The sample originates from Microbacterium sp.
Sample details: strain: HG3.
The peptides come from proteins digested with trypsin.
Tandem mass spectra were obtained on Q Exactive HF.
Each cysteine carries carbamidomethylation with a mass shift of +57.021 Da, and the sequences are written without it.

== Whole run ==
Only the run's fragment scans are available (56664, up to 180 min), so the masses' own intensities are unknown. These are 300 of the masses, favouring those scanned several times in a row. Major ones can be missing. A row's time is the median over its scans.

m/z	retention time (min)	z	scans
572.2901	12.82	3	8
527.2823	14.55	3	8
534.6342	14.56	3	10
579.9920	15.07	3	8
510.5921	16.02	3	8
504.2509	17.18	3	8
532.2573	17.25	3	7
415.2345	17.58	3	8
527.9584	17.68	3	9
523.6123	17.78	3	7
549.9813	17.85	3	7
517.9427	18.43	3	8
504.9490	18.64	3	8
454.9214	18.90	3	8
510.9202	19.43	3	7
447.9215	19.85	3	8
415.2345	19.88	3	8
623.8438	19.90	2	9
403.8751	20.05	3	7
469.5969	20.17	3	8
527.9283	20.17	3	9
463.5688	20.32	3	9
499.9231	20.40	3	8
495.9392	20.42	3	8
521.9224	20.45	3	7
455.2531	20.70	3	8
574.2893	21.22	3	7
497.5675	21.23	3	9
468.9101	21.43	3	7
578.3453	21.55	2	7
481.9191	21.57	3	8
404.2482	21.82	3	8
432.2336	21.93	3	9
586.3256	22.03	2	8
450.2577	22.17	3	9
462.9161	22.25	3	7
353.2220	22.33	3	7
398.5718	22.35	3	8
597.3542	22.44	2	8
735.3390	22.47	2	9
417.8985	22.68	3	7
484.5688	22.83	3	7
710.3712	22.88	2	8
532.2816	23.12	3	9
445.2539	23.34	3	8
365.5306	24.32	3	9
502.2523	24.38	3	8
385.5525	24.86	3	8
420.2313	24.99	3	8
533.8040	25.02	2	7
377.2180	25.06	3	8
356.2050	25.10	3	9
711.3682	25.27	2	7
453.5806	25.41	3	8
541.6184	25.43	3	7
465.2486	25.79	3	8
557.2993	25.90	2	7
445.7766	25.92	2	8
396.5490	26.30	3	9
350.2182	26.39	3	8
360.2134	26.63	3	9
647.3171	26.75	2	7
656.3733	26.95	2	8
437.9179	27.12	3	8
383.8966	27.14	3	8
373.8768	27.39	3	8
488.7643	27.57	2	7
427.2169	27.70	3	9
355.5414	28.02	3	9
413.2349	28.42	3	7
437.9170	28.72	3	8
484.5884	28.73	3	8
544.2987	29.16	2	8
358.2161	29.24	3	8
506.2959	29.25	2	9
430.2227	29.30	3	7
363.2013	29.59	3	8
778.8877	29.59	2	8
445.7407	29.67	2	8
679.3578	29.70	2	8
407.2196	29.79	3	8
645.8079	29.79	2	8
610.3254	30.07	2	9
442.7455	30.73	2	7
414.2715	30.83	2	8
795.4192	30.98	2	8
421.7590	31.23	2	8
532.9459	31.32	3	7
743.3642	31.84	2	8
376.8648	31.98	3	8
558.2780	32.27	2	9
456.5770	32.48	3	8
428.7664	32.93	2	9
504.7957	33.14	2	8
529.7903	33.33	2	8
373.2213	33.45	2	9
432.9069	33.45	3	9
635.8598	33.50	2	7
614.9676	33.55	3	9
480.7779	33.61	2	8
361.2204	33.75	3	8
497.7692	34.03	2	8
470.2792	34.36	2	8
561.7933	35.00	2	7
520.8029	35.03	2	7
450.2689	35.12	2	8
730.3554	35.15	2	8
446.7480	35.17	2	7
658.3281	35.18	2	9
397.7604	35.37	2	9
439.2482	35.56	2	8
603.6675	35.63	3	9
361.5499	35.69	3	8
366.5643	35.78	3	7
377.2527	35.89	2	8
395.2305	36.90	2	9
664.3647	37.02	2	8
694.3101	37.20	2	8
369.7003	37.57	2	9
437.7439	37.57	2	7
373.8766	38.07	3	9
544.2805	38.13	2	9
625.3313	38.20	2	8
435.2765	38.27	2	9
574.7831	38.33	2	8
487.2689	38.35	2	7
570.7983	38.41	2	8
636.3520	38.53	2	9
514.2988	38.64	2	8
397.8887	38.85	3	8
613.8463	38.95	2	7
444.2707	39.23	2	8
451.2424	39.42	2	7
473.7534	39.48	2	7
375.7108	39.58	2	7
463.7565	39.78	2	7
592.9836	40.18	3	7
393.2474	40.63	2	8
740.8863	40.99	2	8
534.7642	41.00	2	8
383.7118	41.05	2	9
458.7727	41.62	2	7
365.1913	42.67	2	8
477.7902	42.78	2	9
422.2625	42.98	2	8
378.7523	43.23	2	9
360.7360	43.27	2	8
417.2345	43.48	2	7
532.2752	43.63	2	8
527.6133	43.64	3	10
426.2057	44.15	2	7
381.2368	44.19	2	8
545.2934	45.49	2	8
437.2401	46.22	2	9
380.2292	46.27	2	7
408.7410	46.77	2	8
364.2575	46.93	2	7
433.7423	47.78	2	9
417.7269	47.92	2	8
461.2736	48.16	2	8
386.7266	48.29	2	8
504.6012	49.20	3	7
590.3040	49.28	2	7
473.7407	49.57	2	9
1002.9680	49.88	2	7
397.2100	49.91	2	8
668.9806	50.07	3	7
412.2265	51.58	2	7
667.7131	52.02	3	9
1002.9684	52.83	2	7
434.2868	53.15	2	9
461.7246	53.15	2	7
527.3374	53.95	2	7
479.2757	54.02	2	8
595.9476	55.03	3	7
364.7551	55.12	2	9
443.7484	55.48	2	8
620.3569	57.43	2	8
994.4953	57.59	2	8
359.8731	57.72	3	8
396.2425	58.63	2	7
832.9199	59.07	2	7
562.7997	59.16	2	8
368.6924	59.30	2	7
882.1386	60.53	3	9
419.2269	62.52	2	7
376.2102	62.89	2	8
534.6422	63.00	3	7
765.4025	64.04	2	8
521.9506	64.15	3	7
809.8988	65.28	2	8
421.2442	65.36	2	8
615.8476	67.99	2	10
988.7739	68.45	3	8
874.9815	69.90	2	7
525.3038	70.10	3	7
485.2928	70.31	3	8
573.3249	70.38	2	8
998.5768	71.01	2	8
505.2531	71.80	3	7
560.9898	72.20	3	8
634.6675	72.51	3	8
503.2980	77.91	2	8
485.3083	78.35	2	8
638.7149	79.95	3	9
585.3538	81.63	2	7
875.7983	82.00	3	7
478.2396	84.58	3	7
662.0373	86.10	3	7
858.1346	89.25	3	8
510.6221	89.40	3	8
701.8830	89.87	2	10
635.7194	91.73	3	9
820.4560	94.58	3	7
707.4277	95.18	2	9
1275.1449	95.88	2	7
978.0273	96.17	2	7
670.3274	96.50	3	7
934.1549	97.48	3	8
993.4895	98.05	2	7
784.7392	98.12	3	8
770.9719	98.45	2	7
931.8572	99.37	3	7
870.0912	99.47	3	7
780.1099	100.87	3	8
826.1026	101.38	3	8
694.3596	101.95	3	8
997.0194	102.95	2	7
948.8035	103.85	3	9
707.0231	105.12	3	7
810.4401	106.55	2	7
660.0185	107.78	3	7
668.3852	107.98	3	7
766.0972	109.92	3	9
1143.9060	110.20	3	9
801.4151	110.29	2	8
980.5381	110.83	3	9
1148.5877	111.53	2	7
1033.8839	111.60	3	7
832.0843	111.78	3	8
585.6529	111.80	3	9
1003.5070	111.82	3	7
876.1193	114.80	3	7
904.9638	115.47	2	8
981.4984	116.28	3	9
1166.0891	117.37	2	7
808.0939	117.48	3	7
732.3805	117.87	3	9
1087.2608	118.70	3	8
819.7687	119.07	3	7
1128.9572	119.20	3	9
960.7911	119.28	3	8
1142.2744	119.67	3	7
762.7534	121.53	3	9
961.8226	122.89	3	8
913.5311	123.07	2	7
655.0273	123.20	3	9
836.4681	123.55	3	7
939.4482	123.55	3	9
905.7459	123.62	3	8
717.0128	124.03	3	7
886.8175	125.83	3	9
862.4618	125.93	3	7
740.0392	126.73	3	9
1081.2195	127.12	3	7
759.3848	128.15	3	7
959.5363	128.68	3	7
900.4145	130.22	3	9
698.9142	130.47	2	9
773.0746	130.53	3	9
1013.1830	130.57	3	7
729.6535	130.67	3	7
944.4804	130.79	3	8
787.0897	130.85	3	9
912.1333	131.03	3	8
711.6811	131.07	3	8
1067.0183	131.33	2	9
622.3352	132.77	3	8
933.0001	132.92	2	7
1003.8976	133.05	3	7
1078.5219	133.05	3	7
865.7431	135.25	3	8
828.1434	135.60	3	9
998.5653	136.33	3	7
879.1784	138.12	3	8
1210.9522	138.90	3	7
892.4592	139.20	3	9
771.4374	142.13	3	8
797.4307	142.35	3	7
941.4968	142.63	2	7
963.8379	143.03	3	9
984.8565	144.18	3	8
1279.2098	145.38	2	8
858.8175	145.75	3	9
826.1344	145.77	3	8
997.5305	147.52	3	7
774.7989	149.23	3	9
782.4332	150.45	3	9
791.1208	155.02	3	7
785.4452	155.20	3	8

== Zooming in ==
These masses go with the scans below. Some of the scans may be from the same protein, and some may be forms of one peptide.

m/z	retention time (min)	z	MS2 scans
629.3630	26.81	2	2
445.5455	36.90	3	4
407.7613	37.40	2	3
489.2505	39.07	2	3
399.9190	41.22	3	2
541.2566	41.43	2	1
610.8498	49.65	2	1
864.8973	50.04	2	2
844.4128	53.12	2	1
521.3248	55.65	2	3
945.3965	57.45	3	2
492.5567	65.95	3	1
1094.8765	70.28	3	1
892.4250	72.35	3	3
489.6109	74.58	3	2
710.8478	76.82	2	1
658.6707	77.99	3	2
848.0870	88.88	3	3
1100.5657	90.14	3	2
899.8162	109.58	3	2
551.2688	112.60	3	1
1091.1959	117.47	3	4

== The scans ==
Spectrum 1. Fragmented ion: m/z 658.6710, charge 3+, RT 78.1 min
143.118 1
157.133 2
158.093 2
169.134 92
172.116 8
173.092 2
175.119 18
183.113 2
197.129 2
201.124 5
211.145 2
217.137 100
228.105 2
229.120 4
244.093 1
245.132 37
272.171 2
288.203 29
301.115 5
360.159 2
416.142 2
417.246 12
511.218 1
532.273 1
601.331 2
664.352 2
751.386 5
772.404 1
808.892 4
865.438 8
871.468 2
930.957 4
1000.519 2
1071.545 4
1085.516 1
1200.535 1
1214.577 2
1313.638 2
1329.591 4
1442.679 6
Explained peaks:
- 175.119: y1
- 288.203: y2
- 417.246: y3
- 532.273: y4
- 601.331: y10 2+
- 751.386: y13 2+
- 808.892: y14 2+
- 865.438: y15 2+
- 930.957: y16 2+
- 245.132: b2
- 158.093: y1-NH3
- 871.468: y7-NH3
- 1071.545: y9-NH3
- 217.137: a2
- 183.113: int(VT-H2O)
- 201.124: int(VT)
- 229.120: int(LD)
- 244.093: int(QD)
- 301.115: int(DGQ)
- 360.159: int(MLD)
- 416.142: int(DGQD)
Possible sequences:
  IMLDGQDIAEVTRDELR: 0.99
Protein: ABC transporter ATP-binding protein/permease (NMQ05_16250, A0ACD4B4T5, Microbacterium maritypicum)

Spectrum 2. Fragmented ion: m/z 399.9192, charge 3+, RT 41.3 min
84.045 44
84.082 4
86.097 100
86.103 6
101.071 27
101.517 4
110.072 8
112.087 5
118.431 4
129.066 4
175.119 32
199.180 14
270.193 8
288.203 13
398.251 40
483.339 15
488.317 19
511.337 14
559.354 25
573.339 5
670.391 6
Explained peaks:
- 175.119: y1
- 288.203: y2
- 488.317: y4
- 559.354: y5
- 270.193: b2
- 398.251: b3
- 511.337: b4
- 670.391: y6-NH3
- 483.339: a4
- 84.045: Q-NH3 immonium
- 86.097: L/I immonium
- 101.071: Q immonium
- 112.087: R-NH3 immonium
Possible sequences:
  RLQLQASLIR: 0.99
Protein: Histidine ammonia-lyase (hutH, A0AAJ6ANP9, Microbacterium maritypicum)

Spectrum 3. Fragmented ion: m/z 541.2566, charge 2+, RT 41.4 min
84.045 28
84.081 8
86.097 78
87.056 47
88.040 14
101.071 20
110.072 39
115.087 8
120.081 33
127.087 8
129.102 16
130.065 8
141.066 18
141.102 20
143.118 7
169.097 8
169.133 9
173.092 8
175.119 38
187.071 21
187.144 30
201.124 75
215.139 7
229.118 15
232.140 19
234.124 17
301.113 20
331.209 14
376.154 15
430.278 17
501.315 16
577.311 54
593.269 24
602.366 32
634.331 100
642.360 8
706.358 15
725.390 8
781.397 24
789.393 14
Explained peaks:
- 175.119: y1
- 577.311: y5
- 634.331: y6
- 781.397: y7
- 187.071: b2
- 301.113: b3
- 87.056: N immonium
- 88.040: D immonium
- 120.081: F immonium
Possible sequences:
  ADNFGPSFAR: 0.99
Protein: ABC transporter ATP-binding protein/permease (NMQ05_16250, A0ACD4B4T5, Microbacterium maritypicum)

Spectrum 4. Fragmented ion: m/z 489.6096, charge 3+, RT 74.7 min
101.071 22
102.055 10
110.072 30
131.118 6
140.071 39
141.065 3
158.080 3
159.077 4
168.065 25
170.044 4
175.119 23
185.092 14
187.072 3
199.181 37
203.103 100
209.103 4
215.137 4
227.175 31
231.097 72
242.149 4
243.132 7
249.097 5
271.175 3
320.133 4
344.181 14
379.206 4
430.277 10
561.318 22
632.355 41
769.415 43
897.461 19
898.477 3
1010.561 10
Explained peaks:
- 175.119: y1
- 430.277: y4
- 561.318: y5
- 632.355: y6
- 769.415: y7
- 1010.561: y9
- 231.097: b2
- 344.181: b3
- 271.175: y2-NH3
- 203.103: a2
- 199.181: int(LL-CO)
- 209.103: int(HA)
- 215.137: int(EL-CO)
- 227.175: int(LL)
- 242.149: int(LQ)
- 243.132: int(EL)
- 379.206: int(LQH)
- 101.071: Q immonium
- 102.055: E immonium
- 110.072: H immonium
Possible sequences:
  TELLLQHAMAALR: 0.99
Protein: ABC transporter ATP-binding protein/permease (NMQ05_16250, A0ACD4B4T5, Microbacterium maritypicum)

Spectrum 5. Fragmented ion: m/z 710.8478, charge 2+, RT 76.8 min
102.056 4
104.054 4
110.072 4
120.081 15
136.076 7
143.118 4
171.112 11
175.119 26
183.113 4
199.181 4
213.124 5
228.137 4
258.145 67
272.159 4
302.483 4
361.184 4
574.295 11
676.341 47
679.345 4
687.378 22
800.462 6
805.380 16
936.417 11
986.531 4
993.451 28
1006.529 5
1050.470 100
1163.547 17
Explained peaks:
- 175.119: y1
- 361.184: y3
- 676.341: y6
- 805.380: y7
- 936.417: y8
- 993.451: y9
- 1050.470: y10
- 1163.547: y11
- 258.145: b3
- 143.118: int(GL-CO)
- 171.112: int(GL)
- 102.056: E immonium
- 104.054: M immonium
- 120.081: F immonium
Possible sequences:
  SGLLGGMEPFAGER: 0.99
Protein: NAD(P)/FAD-dependent oxidoreductase (F6W70_16345, A0AAD3ZX27, Microbacterium maritypicum)

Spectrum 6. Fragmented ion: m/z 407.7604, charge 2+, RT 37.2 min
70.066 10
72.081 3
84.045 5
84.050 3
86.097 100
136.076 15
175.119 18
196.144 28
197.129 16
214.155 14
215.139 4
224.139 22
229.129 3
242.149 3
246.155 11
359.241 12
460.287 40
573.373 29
Explained peaks:
- 175.119: y1
- 246.155: y2
- 359.241: y3
- 460.287: y4
- 573.373: y5
- 242.149: b2
- 229.129: y2-NH3
- 224.139: b2-H2O
- 214.155: a2
- 197.129: int(IT-H2O)
- 215.139: int(IT)
- 84.045: Q-NH3 immonium
- 86.097: L/I immonium
Possible sequences:
  QLITIAR: 0.99
Protein: ABC transporter ATP-binding protein/permease (NMQ05_16250, A0ACD4B4T5, Microbacterium maritypicum)

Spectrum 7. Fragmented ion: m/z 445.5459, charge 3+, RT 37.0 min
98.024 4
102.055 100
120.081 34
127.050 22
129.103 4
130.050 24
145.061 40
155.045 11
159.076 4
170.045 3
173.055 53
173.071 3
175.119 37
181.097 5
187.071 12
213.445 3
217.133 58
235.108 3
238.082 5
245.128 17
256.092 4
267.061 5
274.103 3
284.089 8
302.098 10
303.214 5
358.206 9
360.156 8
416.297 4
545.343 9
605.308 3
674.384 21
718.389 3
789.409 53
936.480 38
Explained peaks:
- 175.119: y1
- 303.214: y2
- 416.297: y3
- 545.343: y4
- 674.384: y5
- 789.409: y6
- 936.480: y7
- 173.055: b2
- 302.098: b3
- 155.045: b2-H2O
- 284.089: b3-H2O
- 145.061: a2
- 274.103: a3
- 159.076: int(GE-CO)
- 187.071: int(GE)
- 217.133: int(PF-CO)
- 245.128: int(PF)
- 360.156: int(PFD)
- 102.055: E immonium
- 120.081: F immonium
Possible sequences:
  DGEPFDEELKR: 0.99

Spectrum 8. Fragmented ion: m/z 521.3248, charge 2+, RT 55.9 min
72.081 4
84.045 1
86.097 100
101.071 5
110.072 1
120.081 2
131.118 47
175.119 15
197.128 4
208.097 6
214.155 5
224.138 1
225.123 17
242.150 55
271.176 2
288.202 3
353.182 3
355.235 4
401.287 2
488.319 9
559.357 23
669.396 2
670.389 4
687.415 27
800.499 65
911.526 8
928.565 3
Against scan 2, the neutral mass is about 156.10 Da lighter. Recurring here: scan 2's y1, y2, y4 and y5. Shifted by that mass: scan 2's b3 to 242.150 (b2 here), b4 to 355.235 (b3 here).
Explained peaks:
- 175.119: y1
- 288.202: y2
- 401.287: y3
- 488.319: y4
- 559.357: y5
- 687.415: y6
- 800.499: y7
- 928.565: y8
- 242.150: b2
- 355.235: b3
- 271.176: y2-NH3
- 670.389: y6-NH3
- 911.526: y8-NH3
- 224.138: b2-H2O
- 225.123: b2-NH3
- 214.155: a2
- 84.045: Q-NH3 immonium
- 86.097: L/I immonium
- 101.071: Q immonium
Possible sequences:
  LQLQASLIR: 0.99
Protein: Histidine ammonia-lyase (hutH, A0AAJ6ANP9, Microbacterium maritypicum)

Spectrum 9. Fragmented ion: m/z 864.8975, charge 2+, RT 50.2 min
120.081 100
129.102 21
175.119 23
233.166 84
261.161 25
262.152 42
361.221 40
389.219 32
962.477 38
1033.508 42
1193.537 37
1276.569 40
Explained peaks:
- 175.119: y1
- 262.152: y2
- 361.221: y3
- 962.477: y8
- 1033.508: y9
- 1193.537: y10
- 261.161: b2
- 389.219: b3
- 233.166: a2
- 120.081: F immonium
Possible sequences:
  FLQM[Oxidation]CAQDNMIVSR: 0.99

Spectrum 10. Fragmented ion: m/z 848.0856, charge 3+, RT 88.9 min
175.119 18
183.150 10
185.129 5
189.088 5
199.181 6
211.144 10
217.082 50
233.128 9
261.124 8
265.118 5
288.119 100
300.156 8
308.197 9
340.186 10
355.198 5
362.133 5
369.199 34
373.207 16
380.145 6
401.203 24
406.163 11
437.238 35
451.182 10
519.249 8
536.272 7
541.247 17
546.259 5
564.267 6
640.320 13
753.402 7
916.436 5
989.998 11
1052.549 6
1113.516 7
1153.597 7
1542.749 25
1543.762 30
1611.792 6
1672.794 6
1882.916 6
Explained peaks:
- 175.119: y1
- 369.199: y3
- 541.247: y5
- 640.320: y6
- 753.402: y7
- 1052.549: y10
- 1153.597: y11
- 1542.749: y14
- 989.998: y18 2+
- 217.082: b2
- 288.119: b3
- 401.203: b4
- 564.267: b5
- 546.259: b5-H2O
- 189.088: a2
- 373.207: a4
- 536.272: a5
- 183.150: int(PI-CO)
- 185.129: int(AL)
- 211.144: int(PI)
- 233.128: int(YP-CO)
- 261.124: int(YP)
- 300.156: int(DAL)
- 308.197: int(PPI)
- 340.186: int(PIE)
- 437.238: int(PPIE)
- 451.182: int(YETG)
- 1543.762: y14 isotope
Possible sequences:
  TDALYPPIEPYETGELLVGDGHR: 0.99
Protein: Proline iminopeptidase (pip, A0A4Y4B7J4, Microbacterium maritypicum)

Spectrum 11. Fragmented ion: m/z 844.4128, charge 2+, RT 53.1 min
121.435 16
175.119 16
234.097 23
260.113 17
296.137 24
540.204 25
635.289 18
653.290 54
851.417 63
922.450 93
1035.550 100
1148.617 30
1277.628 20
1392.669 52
Explained peaks:
- 175.119: y1
- 851.417: y7
- 922.450: y8
- 1035.550: y9
- 1148.617: y10
- 1392.669: y12
- 296.137: b3
- 540.204: b5
- 653.290: b6
- 635.289: b6-H2O
Possible sequences:
  GTHDELIAAQGAYWR: 0.90
Protein: ABC transporter ATP-binding protein/permease (NMQ05_16250, A0ACD4B4T5, Microbacterium maritypicum)

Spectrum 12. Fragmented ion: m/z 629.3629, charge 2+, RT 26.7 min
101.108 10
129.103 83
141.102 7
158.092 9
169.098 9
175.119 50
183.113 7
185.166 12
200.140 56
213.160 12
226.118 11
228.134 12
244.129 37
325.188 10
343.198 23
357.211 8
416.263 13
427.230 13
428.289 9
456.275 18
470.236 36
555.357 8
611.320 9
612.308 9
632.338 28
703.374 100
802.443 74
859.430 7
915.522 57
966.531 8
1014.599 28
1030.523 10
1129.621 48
Explained peaks:
- 175.119: y1
- 416.263: y4
- 632.338: y6
- 703.374: y7
- 802.443: y8
- 915.522: y9
- 1014.599: y10
- 1129.621: y11
- 244.129: b2
- 343.198: b3
- 555.357: b5
- 158.092: y1-NH3
- 226.118: b2-H2O
- 325.188: b3-H2O
- 101.108: a1
- 185.166: int(VL-CO)
- 213.160: int(VL)
Possible sequences:
  KDVLVATDVAAR: 0.99

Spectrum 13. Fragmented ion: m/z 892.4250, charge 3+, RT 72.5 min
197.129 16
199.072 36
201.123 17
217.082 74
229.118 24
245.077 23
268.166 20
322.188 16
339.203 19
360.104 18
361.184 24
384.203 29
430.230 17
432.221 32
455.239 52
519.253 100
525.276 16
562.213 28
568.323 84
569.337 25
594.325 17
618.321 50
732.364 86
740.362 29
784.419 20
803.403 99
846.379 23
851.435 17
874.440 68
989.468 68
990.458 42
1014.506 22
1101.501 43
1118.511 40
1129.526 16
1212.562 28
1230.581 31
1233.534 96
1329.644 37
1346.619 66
Explained peaks:
- 361.184: y3
- 432.221: y4
- 519.253: y5
- 618.321: y6
- 732.364: y7
- 803.403: y8
- 874.440: y9
- 989.468: y10
- 1118.511: y11
- 1233.534: y12
- 1346.619: y13
- 384.203: b3
- 455.239: b4
- 568.323: b5
- 851.435: b8
- 1014.506: b9
- 1129.526: b10
- 1230.581: b11
- 1329.644: b12
- 1212.562: b11-H2O
- 199.072: int(DT-H2O)
- 201.123: int(TV)
- 217.082: int(DT)
- 229.118: int(LD)
- 245.077: int(DE)
- 322.188: int(HAL)
- 360.104: int(DED)
- 562.213: int(PEGYD)
Possible sequences:
  FVHALPEGYDTVLDEDAANVSAGER: 0.99
Protein: ABC transporter ATP-binding protein/permease (NMQ05_16250, A0ACD4B4T5, Microbacterium maritypicum)

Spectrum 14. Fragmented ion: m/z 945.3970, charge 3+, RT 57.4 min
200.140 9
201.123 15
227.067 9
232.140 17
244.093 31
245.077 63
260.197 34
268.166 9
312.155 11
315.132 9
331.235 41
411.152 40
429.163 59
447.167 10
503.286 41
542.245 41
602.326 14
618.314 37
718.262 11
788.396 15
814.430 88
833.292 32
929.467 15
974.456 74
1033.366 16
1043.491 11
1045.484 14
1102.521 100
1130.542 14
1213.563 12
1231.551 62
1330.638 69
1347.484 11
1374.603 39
Explained peaks:
- 260.197: y2
- 331.235: y3
- 503.286: y5
- 618.314: y6
- 814.430: y8
- 929.467: y9
- 1043.491: y10
- 1130.542: y11
- 1374.603: y13
- 718.262: b8
- 833.292: b9
- 1033.366: b11
- 1347.484: b14
- 244.093: int(GDA)
- 312.155: int(DPV)
- 315.132: int(DQA)
Possible sequences:
  SSGGQDDADAEDQAIDESNDPVDGDAKL: 0.90
Probably mixed in: DETTIVEGAGEADQIEGR, 2+, precursor 945.44. Ions: y2 232.140, b2 245.077, y5 602.326, y7 788.396, y9 974.456, y12 1231.551

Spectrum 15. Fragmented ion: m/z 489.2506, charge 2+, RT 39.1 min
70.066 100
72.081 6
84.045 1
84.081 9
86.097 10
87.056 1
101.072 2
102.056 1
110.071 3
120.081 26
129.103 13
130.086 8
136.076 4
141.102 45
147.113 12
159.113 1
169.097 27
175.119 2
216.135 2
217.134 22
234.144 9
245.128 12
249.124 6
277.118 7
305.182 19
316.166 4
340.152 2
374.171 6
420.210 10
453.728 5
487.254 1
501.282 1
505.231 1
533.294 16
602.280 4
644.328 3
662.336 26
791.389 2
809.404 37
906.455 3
Explained peaks:
- 147.113: y1
- 234.144: y2
- 305.182: y3
- 420.210: y4
- 533.294: y5
- 662.336: y6
- 809.404: y7
- 906.455: y8
- 453.728: y8 2+
- 169.097: b2
- 316.166: b3
- 129.103: y1-H2O
- 130.086: y1-NH3
- 216.135: y2-H2O
- 644.328: y6-H2O
- 791.389: y7-H2O
- 141.102: a2
- 217.134: int(PF-CO)
- 245.128: int(PF)
- 249.124: int(FE-CO)
- 277.118: int(FE)
- 374.171: int(PFE)
- 487.254: int(PFEI)
- 505.231: int(FEID)
- 602.280: int(PFEID)
- 70.066: P immonium
- 84.045: E-H2O immonium
- 84.081: K-NH3 immonium
- 86.097: L/I immonium
- 102.056: E immonium
- 120.081: F immonium
Possible sequences:
  APFEIDASK: 0.99

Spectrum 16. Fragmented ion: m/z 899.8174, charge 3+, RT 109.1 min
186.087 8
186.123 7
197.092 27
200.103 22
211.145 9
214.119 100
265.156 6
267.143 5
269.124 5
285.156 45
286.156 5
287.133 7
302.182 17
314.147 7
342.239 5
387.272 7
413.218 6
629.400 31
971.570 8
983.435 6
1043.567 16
Explained peaks:
- 387.272: y3
- 629.400: y5
- 971.570: y8
- 214.119: b2
- 285.156: b3
- 413.218: b4
- 197.092: b2-NH3
- 267.143: b3-H2O
- 186.123: a2
- 186.087: int(NA)
- 200.103: int(AQ)
- 314.147: int(NAQ)
Possible sequences:
  VNAQSLGSGELLLESLDRADLEVLR: 0.90

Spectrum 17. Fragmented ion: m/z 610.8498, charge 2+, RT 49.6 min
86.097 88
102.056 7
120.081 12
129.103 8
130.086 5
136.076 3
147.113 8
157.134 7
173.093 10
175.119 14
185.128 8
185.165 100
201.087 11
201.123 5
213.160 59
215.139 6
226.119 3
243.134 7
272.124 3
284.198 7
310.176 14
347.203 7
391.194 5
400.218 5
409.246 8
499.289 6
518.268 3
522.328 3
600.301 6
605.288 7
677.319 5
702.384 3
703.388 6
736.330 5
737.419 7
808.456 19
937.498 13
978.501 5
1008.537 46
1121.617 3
Explained peaks:
- 147.113: y1
- 310.176: y2
- 409.246: y3
- 522.328: y4
- 737.419: y6
- 808.456: y7
- 937.498: y8
- 1008.537: y9
- 1121.617: y10
- 213.160: b2
- 284.198: b3
- 129.103: y1-H2O
- 130.086: y1-NH3
- 185.165: a2
- 157.134: int(LA-CO)
- 173.093: int(AT)
- 185.128: int(LA)
- 201.087: int(AE)
- 272.124: int(AEA)
- 400.218: int(ATNL)
- 86.097: L/I immonium
- 102.056: E immonium
- 136.076: Y immonium
Possible sequences:
  VLAEATNLVYK: 0.99
Protein: ABC transporter ATP-binding protein/permease (NMQ05_16250, A0ACD4B4T5, Microbacterium maritypicum)

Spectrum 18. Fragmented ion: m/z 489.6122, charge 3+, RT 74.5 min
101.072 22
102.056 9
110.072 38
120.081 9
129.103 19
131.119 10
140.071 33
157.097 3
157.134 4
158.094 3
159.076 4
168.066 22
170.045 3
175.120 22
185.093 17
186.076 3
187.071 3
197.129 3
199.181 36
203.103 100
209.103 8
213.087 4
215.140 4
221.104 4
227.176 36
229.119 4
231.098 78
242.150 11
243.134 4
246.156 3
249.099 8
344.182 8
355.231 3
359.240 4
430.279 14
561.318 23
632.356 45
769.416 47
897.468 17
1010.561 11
Same precursor as scan 4 and at about the same time. Recurring here: that scan's b2, b3, y1, y4, y5, y6, y7 and y9.
Explained peaks:
- 175.120: y1
- 359.240: y3
- 430.279: y4
- 561.318: y5
- 632.356: y6
- 769.416: y7
- 897.468: y8
- 1010.561: y9
- 231.098: b2
- 344.182: b3
- 158.094: y1-NH3
- 213.087: b2-H2O
- 203.103: a2
- 199.181: int(LL-CO)
- 209.103: int(HA)
- 215.140: int(EL-CO)
- 227.176: int(LL)
- 242.150: int(LQ)
- 243.134: int(EL)
- 101.072: Q immonium
- 102.056: E immonium
- 110.072: H immonium
Possible sequences:
  TELLLQHAMAALR: 0.99
Protein: ABC transporter ATP-binding protein/permease (NMQ05_16250, A0ACD4B4T5, Microbacterium maritypicum)

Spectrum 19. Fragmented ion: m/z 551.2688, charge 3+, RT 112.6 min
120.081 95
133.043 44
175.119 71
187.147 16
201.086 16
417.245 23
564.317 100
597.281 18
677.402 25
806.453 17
Explained peaks:
- 175.119: y1
- 417.245: y3
- 564.317: y4
- 677.402: y5
- 806.453: y6
- 597.281: b6-H2O
- 201.086: int(AE)
- 120.081: F immonium
- 133.043: C(cam) immonium
Possible sequences:
  ETLAEAACELFLER: 0.90
Protein: TetR/AcrR family transcriptional regulator (PWF71_09005, A0AAJ5SJE1, Microbacterium maritypicum)

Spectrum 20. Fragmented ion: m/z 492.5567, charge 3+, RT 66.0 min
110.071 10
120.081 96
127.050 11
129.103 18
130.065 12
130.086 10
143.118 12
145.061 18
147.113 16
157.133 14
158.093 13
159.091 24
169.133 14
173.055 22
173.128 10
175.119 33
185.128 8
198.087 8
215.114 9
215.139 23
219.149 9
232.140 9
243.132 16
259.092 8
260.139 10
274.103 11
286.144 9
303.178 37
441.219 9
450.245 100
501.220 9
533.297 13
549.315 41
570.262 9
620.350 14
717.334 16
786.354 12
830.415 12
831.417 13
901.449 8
Explained peaks:
- 175.119: y1
- 441.219: y3
- 570.262: y4
- 717.334: y5
- 830.415: y6
- 901.449: y7
- 173.055: b2
- 158.093: y1-NH3
- 145.061: a2
- 274.103: int(GDT)
- 110.071: H immonium
- 120.081: F immonium
- 159.091: W immonium
- 831.417: y6 isotope
Possible sequences:
  DGDTWALFEHER: 0.99
Probably mixed in: IEEELGDAAVFAGR, 3+, precursor 492.92. Ions: y2 232.140, b2 243.132, y3 303.178, y4 450.245, b4 501.220, y5 549.315, y6 620.350, b7 786.354

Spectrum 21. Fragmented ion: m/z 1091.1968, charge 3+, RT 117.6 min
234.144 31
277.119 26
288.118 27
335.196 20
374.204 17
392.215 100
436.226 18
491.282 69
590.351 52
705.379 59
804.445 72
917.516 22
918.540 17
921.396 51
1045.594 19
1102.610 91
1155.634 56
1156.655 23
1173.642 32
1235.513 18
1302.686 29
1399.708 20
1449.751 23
Explained peaks: no assignments
Possible sequences: no peptide assigned
Part of the spectrum fits: TADAGDYNLGQELTVDGTFEAGQLVDVVGTSK, 3+, precursor 1090.86. Ions: y2 234.144, b3 288.118, y4 392.215, y5 491.282, y6 590.351, y7 705.379, y8 804.445, b9 921.396, y10 1045.594, y11 1102.610, y12 1173.642, b12 1235.513, y13 1302.686, y14 1449.751

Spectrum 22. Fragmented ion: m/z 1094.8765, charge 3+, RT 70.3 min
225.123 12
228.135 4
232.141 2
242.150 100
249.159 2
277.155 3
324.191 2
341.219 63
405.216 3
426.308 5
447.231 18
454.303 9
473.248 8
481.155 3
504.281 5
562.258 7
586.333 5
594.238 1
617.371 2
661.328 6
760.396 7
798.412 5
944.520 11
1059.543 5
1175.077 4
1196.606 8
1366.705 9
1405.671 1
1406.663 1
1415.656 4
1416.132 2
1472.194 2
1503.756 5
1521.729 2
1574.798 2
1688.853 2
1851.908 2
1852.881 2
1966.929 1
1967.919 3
Explained peaks:
- 232.141: y2
- 447.231: y4
- 562.258: y5
- 661.328: y6
- 760.396: y7
- 944.520: y9
- 1059.543: y10
- 1196.606: y11
- 1366.705: y13
- 1503.756: y14
- 1574.798: y15
- 1688.853: y16
- 1851.908: y17
- 1966.929: y18
- 1175.077: y22 2+
- 242.150: b2
- 341.219: b3
- 454.303: b4
- 617.371: b5
- 1406.663: y26-NH3 2+
- 225.123: b2-NH3
- 324.191: b3-NH3
- 426.308: a4
- 228.135: int(QV)
- 249.159: int(IY-CO)
- 277.155: int(IY)
- 481.155: int(YSDD)
- 504.281: int(QVIY)
Possible sequences:
  IQVIYSDDPATIDYNAHGIHDAIVVDNTGR: 0.99

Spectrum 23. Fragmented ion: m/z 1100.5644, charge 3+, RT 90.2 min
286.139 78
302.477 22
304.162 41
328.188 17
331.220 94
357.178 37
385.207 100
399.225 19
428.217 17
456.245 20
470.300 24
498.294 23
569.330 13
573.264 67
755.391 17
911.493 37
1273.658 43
Explained peaks:
- 331.220: y2
- 328.188: b3
- 385.207: b4
- 498.294: b5
- 569.330: b6
- 755.391: b8
- 470.300: a5
- 286.139: int(IDG)
- 357.178: int(DGLA)
- 399.225: int(IDGL)
Possible sequences:
  VIDGLAADPNPHYGVSTGFGALATTFIAPDRR: 0.60
Protein: Histidine ammonia-lyase (hutH, A0AAJ6ANP9, Microbacterium maritypicum), if the peptide is right

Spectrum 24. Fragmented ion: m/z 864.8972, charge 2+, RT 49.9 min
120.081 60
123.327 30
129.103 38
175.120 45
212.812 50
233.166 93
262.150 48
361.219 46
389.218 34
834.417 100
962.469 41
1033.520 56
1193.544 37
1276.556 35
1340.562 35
Same precursor as scan 9 and at about the same time. Shared peaks include that scan's b3, y1, y2, y3, y8, y9 and y10.
Explained peaks:
- 175.120: y1
- 262.150: y2
- 361.219: y3
- 834.417: y7
- 962.469: y8
- 1033.520: y9
- 1193.544: y10
- 1340.562: y11
- 389.218: b3
- 233.166: a2
- 120.081: F immonium
Possible sequences:
  FLQM[Oxidation]CAQDNMIVSR: 0.99

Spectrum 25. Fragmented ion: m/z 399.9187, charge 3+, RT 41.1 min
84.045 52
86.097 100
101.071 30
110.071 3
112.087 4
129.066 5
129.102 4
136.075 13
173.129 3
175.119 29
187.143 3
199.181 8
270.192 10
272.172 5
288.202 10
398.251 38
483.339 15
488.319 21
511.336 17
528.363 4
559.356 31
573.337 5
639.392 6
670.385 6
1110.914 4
The same precursor as scan 2 and at about the same time. Recurring here: scan 2's b2, b3, b4, y1, y2, y4 and y5.
Explained peaks:
- 175.119: y1
- 288.202: y2
- 488.319: y4
- 559.356: y5
- 270.192: b2
- 398.251: b3
- 511.336: b4
- 639.392: b5
- 670.385: y6-NH3
- 483.339: a4
- 84.045: Q-NH3 immonium
- 86.097: L/I immonium
- 101.071: Q immonium
- 112.087: R-NH3 immonium
Possible sequences:
  RLQLQASLIR: 0.99
Protein: Histidine ammonia-lyase (hutH, A0AAJ6ANP9, Microbacterium maritypicum)

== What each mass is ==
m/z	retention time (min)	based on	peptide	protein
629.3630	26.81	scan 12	KDVLVATDVAAR	-
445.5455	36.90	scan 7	DGEPFDEELKR	-
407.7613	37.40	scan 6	QLITIAR	ABC transporter ATP-binding protein/permease (A0ACD4B4T5)
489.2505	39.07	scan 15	APFEIDASK	-
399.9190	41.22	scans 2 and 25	RLQLQASLIR	hutH
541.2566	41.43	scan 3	ADNFGPSFAR	ABC transporter ATP-binding protein/permease (A0ACD4B4T5)
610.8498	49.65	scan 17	VLAEATNLVYK	ABC transporter ATP-binding protein/permease (A0ACD4B4T5)
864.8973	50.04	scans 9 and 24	FLQM[Oxidation]CAQDNMIVSR	-
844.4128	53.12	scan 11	GTHDELIAAQGAYWR	ABC transporter ATP-binding protein/permease (A0ACD4B4T5)
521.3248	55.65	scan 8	LQLQASLIR	hutH
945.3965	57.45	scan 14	SSGGQDDADAEDQAIDESNDPVDGDAKL	-
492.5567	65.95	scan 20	DGDTWALFEHER	-
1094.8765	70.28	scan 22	IQVIYSDDPATIDYNAHGIHDAIVVDNTGR	-
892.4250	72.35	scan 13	FVHALPEGYDTVLDEDAANVSAGER	ABC transporter ATP-binding protein/permease (A0ACD4B4T5)
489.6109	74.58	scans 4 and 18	TELLLQHAMAALR	ABC transporter ATP-binding protein/permease (A0ACD4B4T5)
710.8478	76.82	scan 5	SGLLGGMEPFAGER	NAD(P)/FAD-dependent oxidoreductase (A0AAD3ZX27)
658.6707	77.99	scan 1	IMLDGQDIAEVTRDELR	ABC transporter ATP-binding protein/permease (A0ACD4B4T5)
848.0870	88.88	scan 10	TDALYPPIEPYETGELLVGDGHR	pip
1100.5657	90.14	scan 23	VIDGLAADPNPHYGVSTGFGALATTFIAPDRR (uncertain)	hutH, if the peptide is right
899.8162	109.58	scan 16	VNAQSLGSGELLLESLDRADLEVLR	-
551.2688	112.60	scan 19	ETLAEAACELFLER	TetR/AcrR family transcriptional regulator (A0AAJ5SJE1)
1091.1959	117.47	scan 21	not assigned	-

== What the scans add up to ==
- Scans 1, 3, 4, 6, 11, 13, 17 and 18: 7 peptides of ABC transporter ATP-binding protein/permease (NMQ05_16250, A0ACD4B4T5, Microbacterium maritypicum). These scans cover residues 56-65, 97-107, 503-519, 564-595, 617-629 and 662-676 of its 753 residues.
- Scans 2, 8 and 25: 2 peptides of Histidine ammonia-lyase (hutH, A0AAJ6ANP9, Microbacterium maritypicum). These scans cover residues 76-85 of its 513 residues. Scan 23 may belong here too.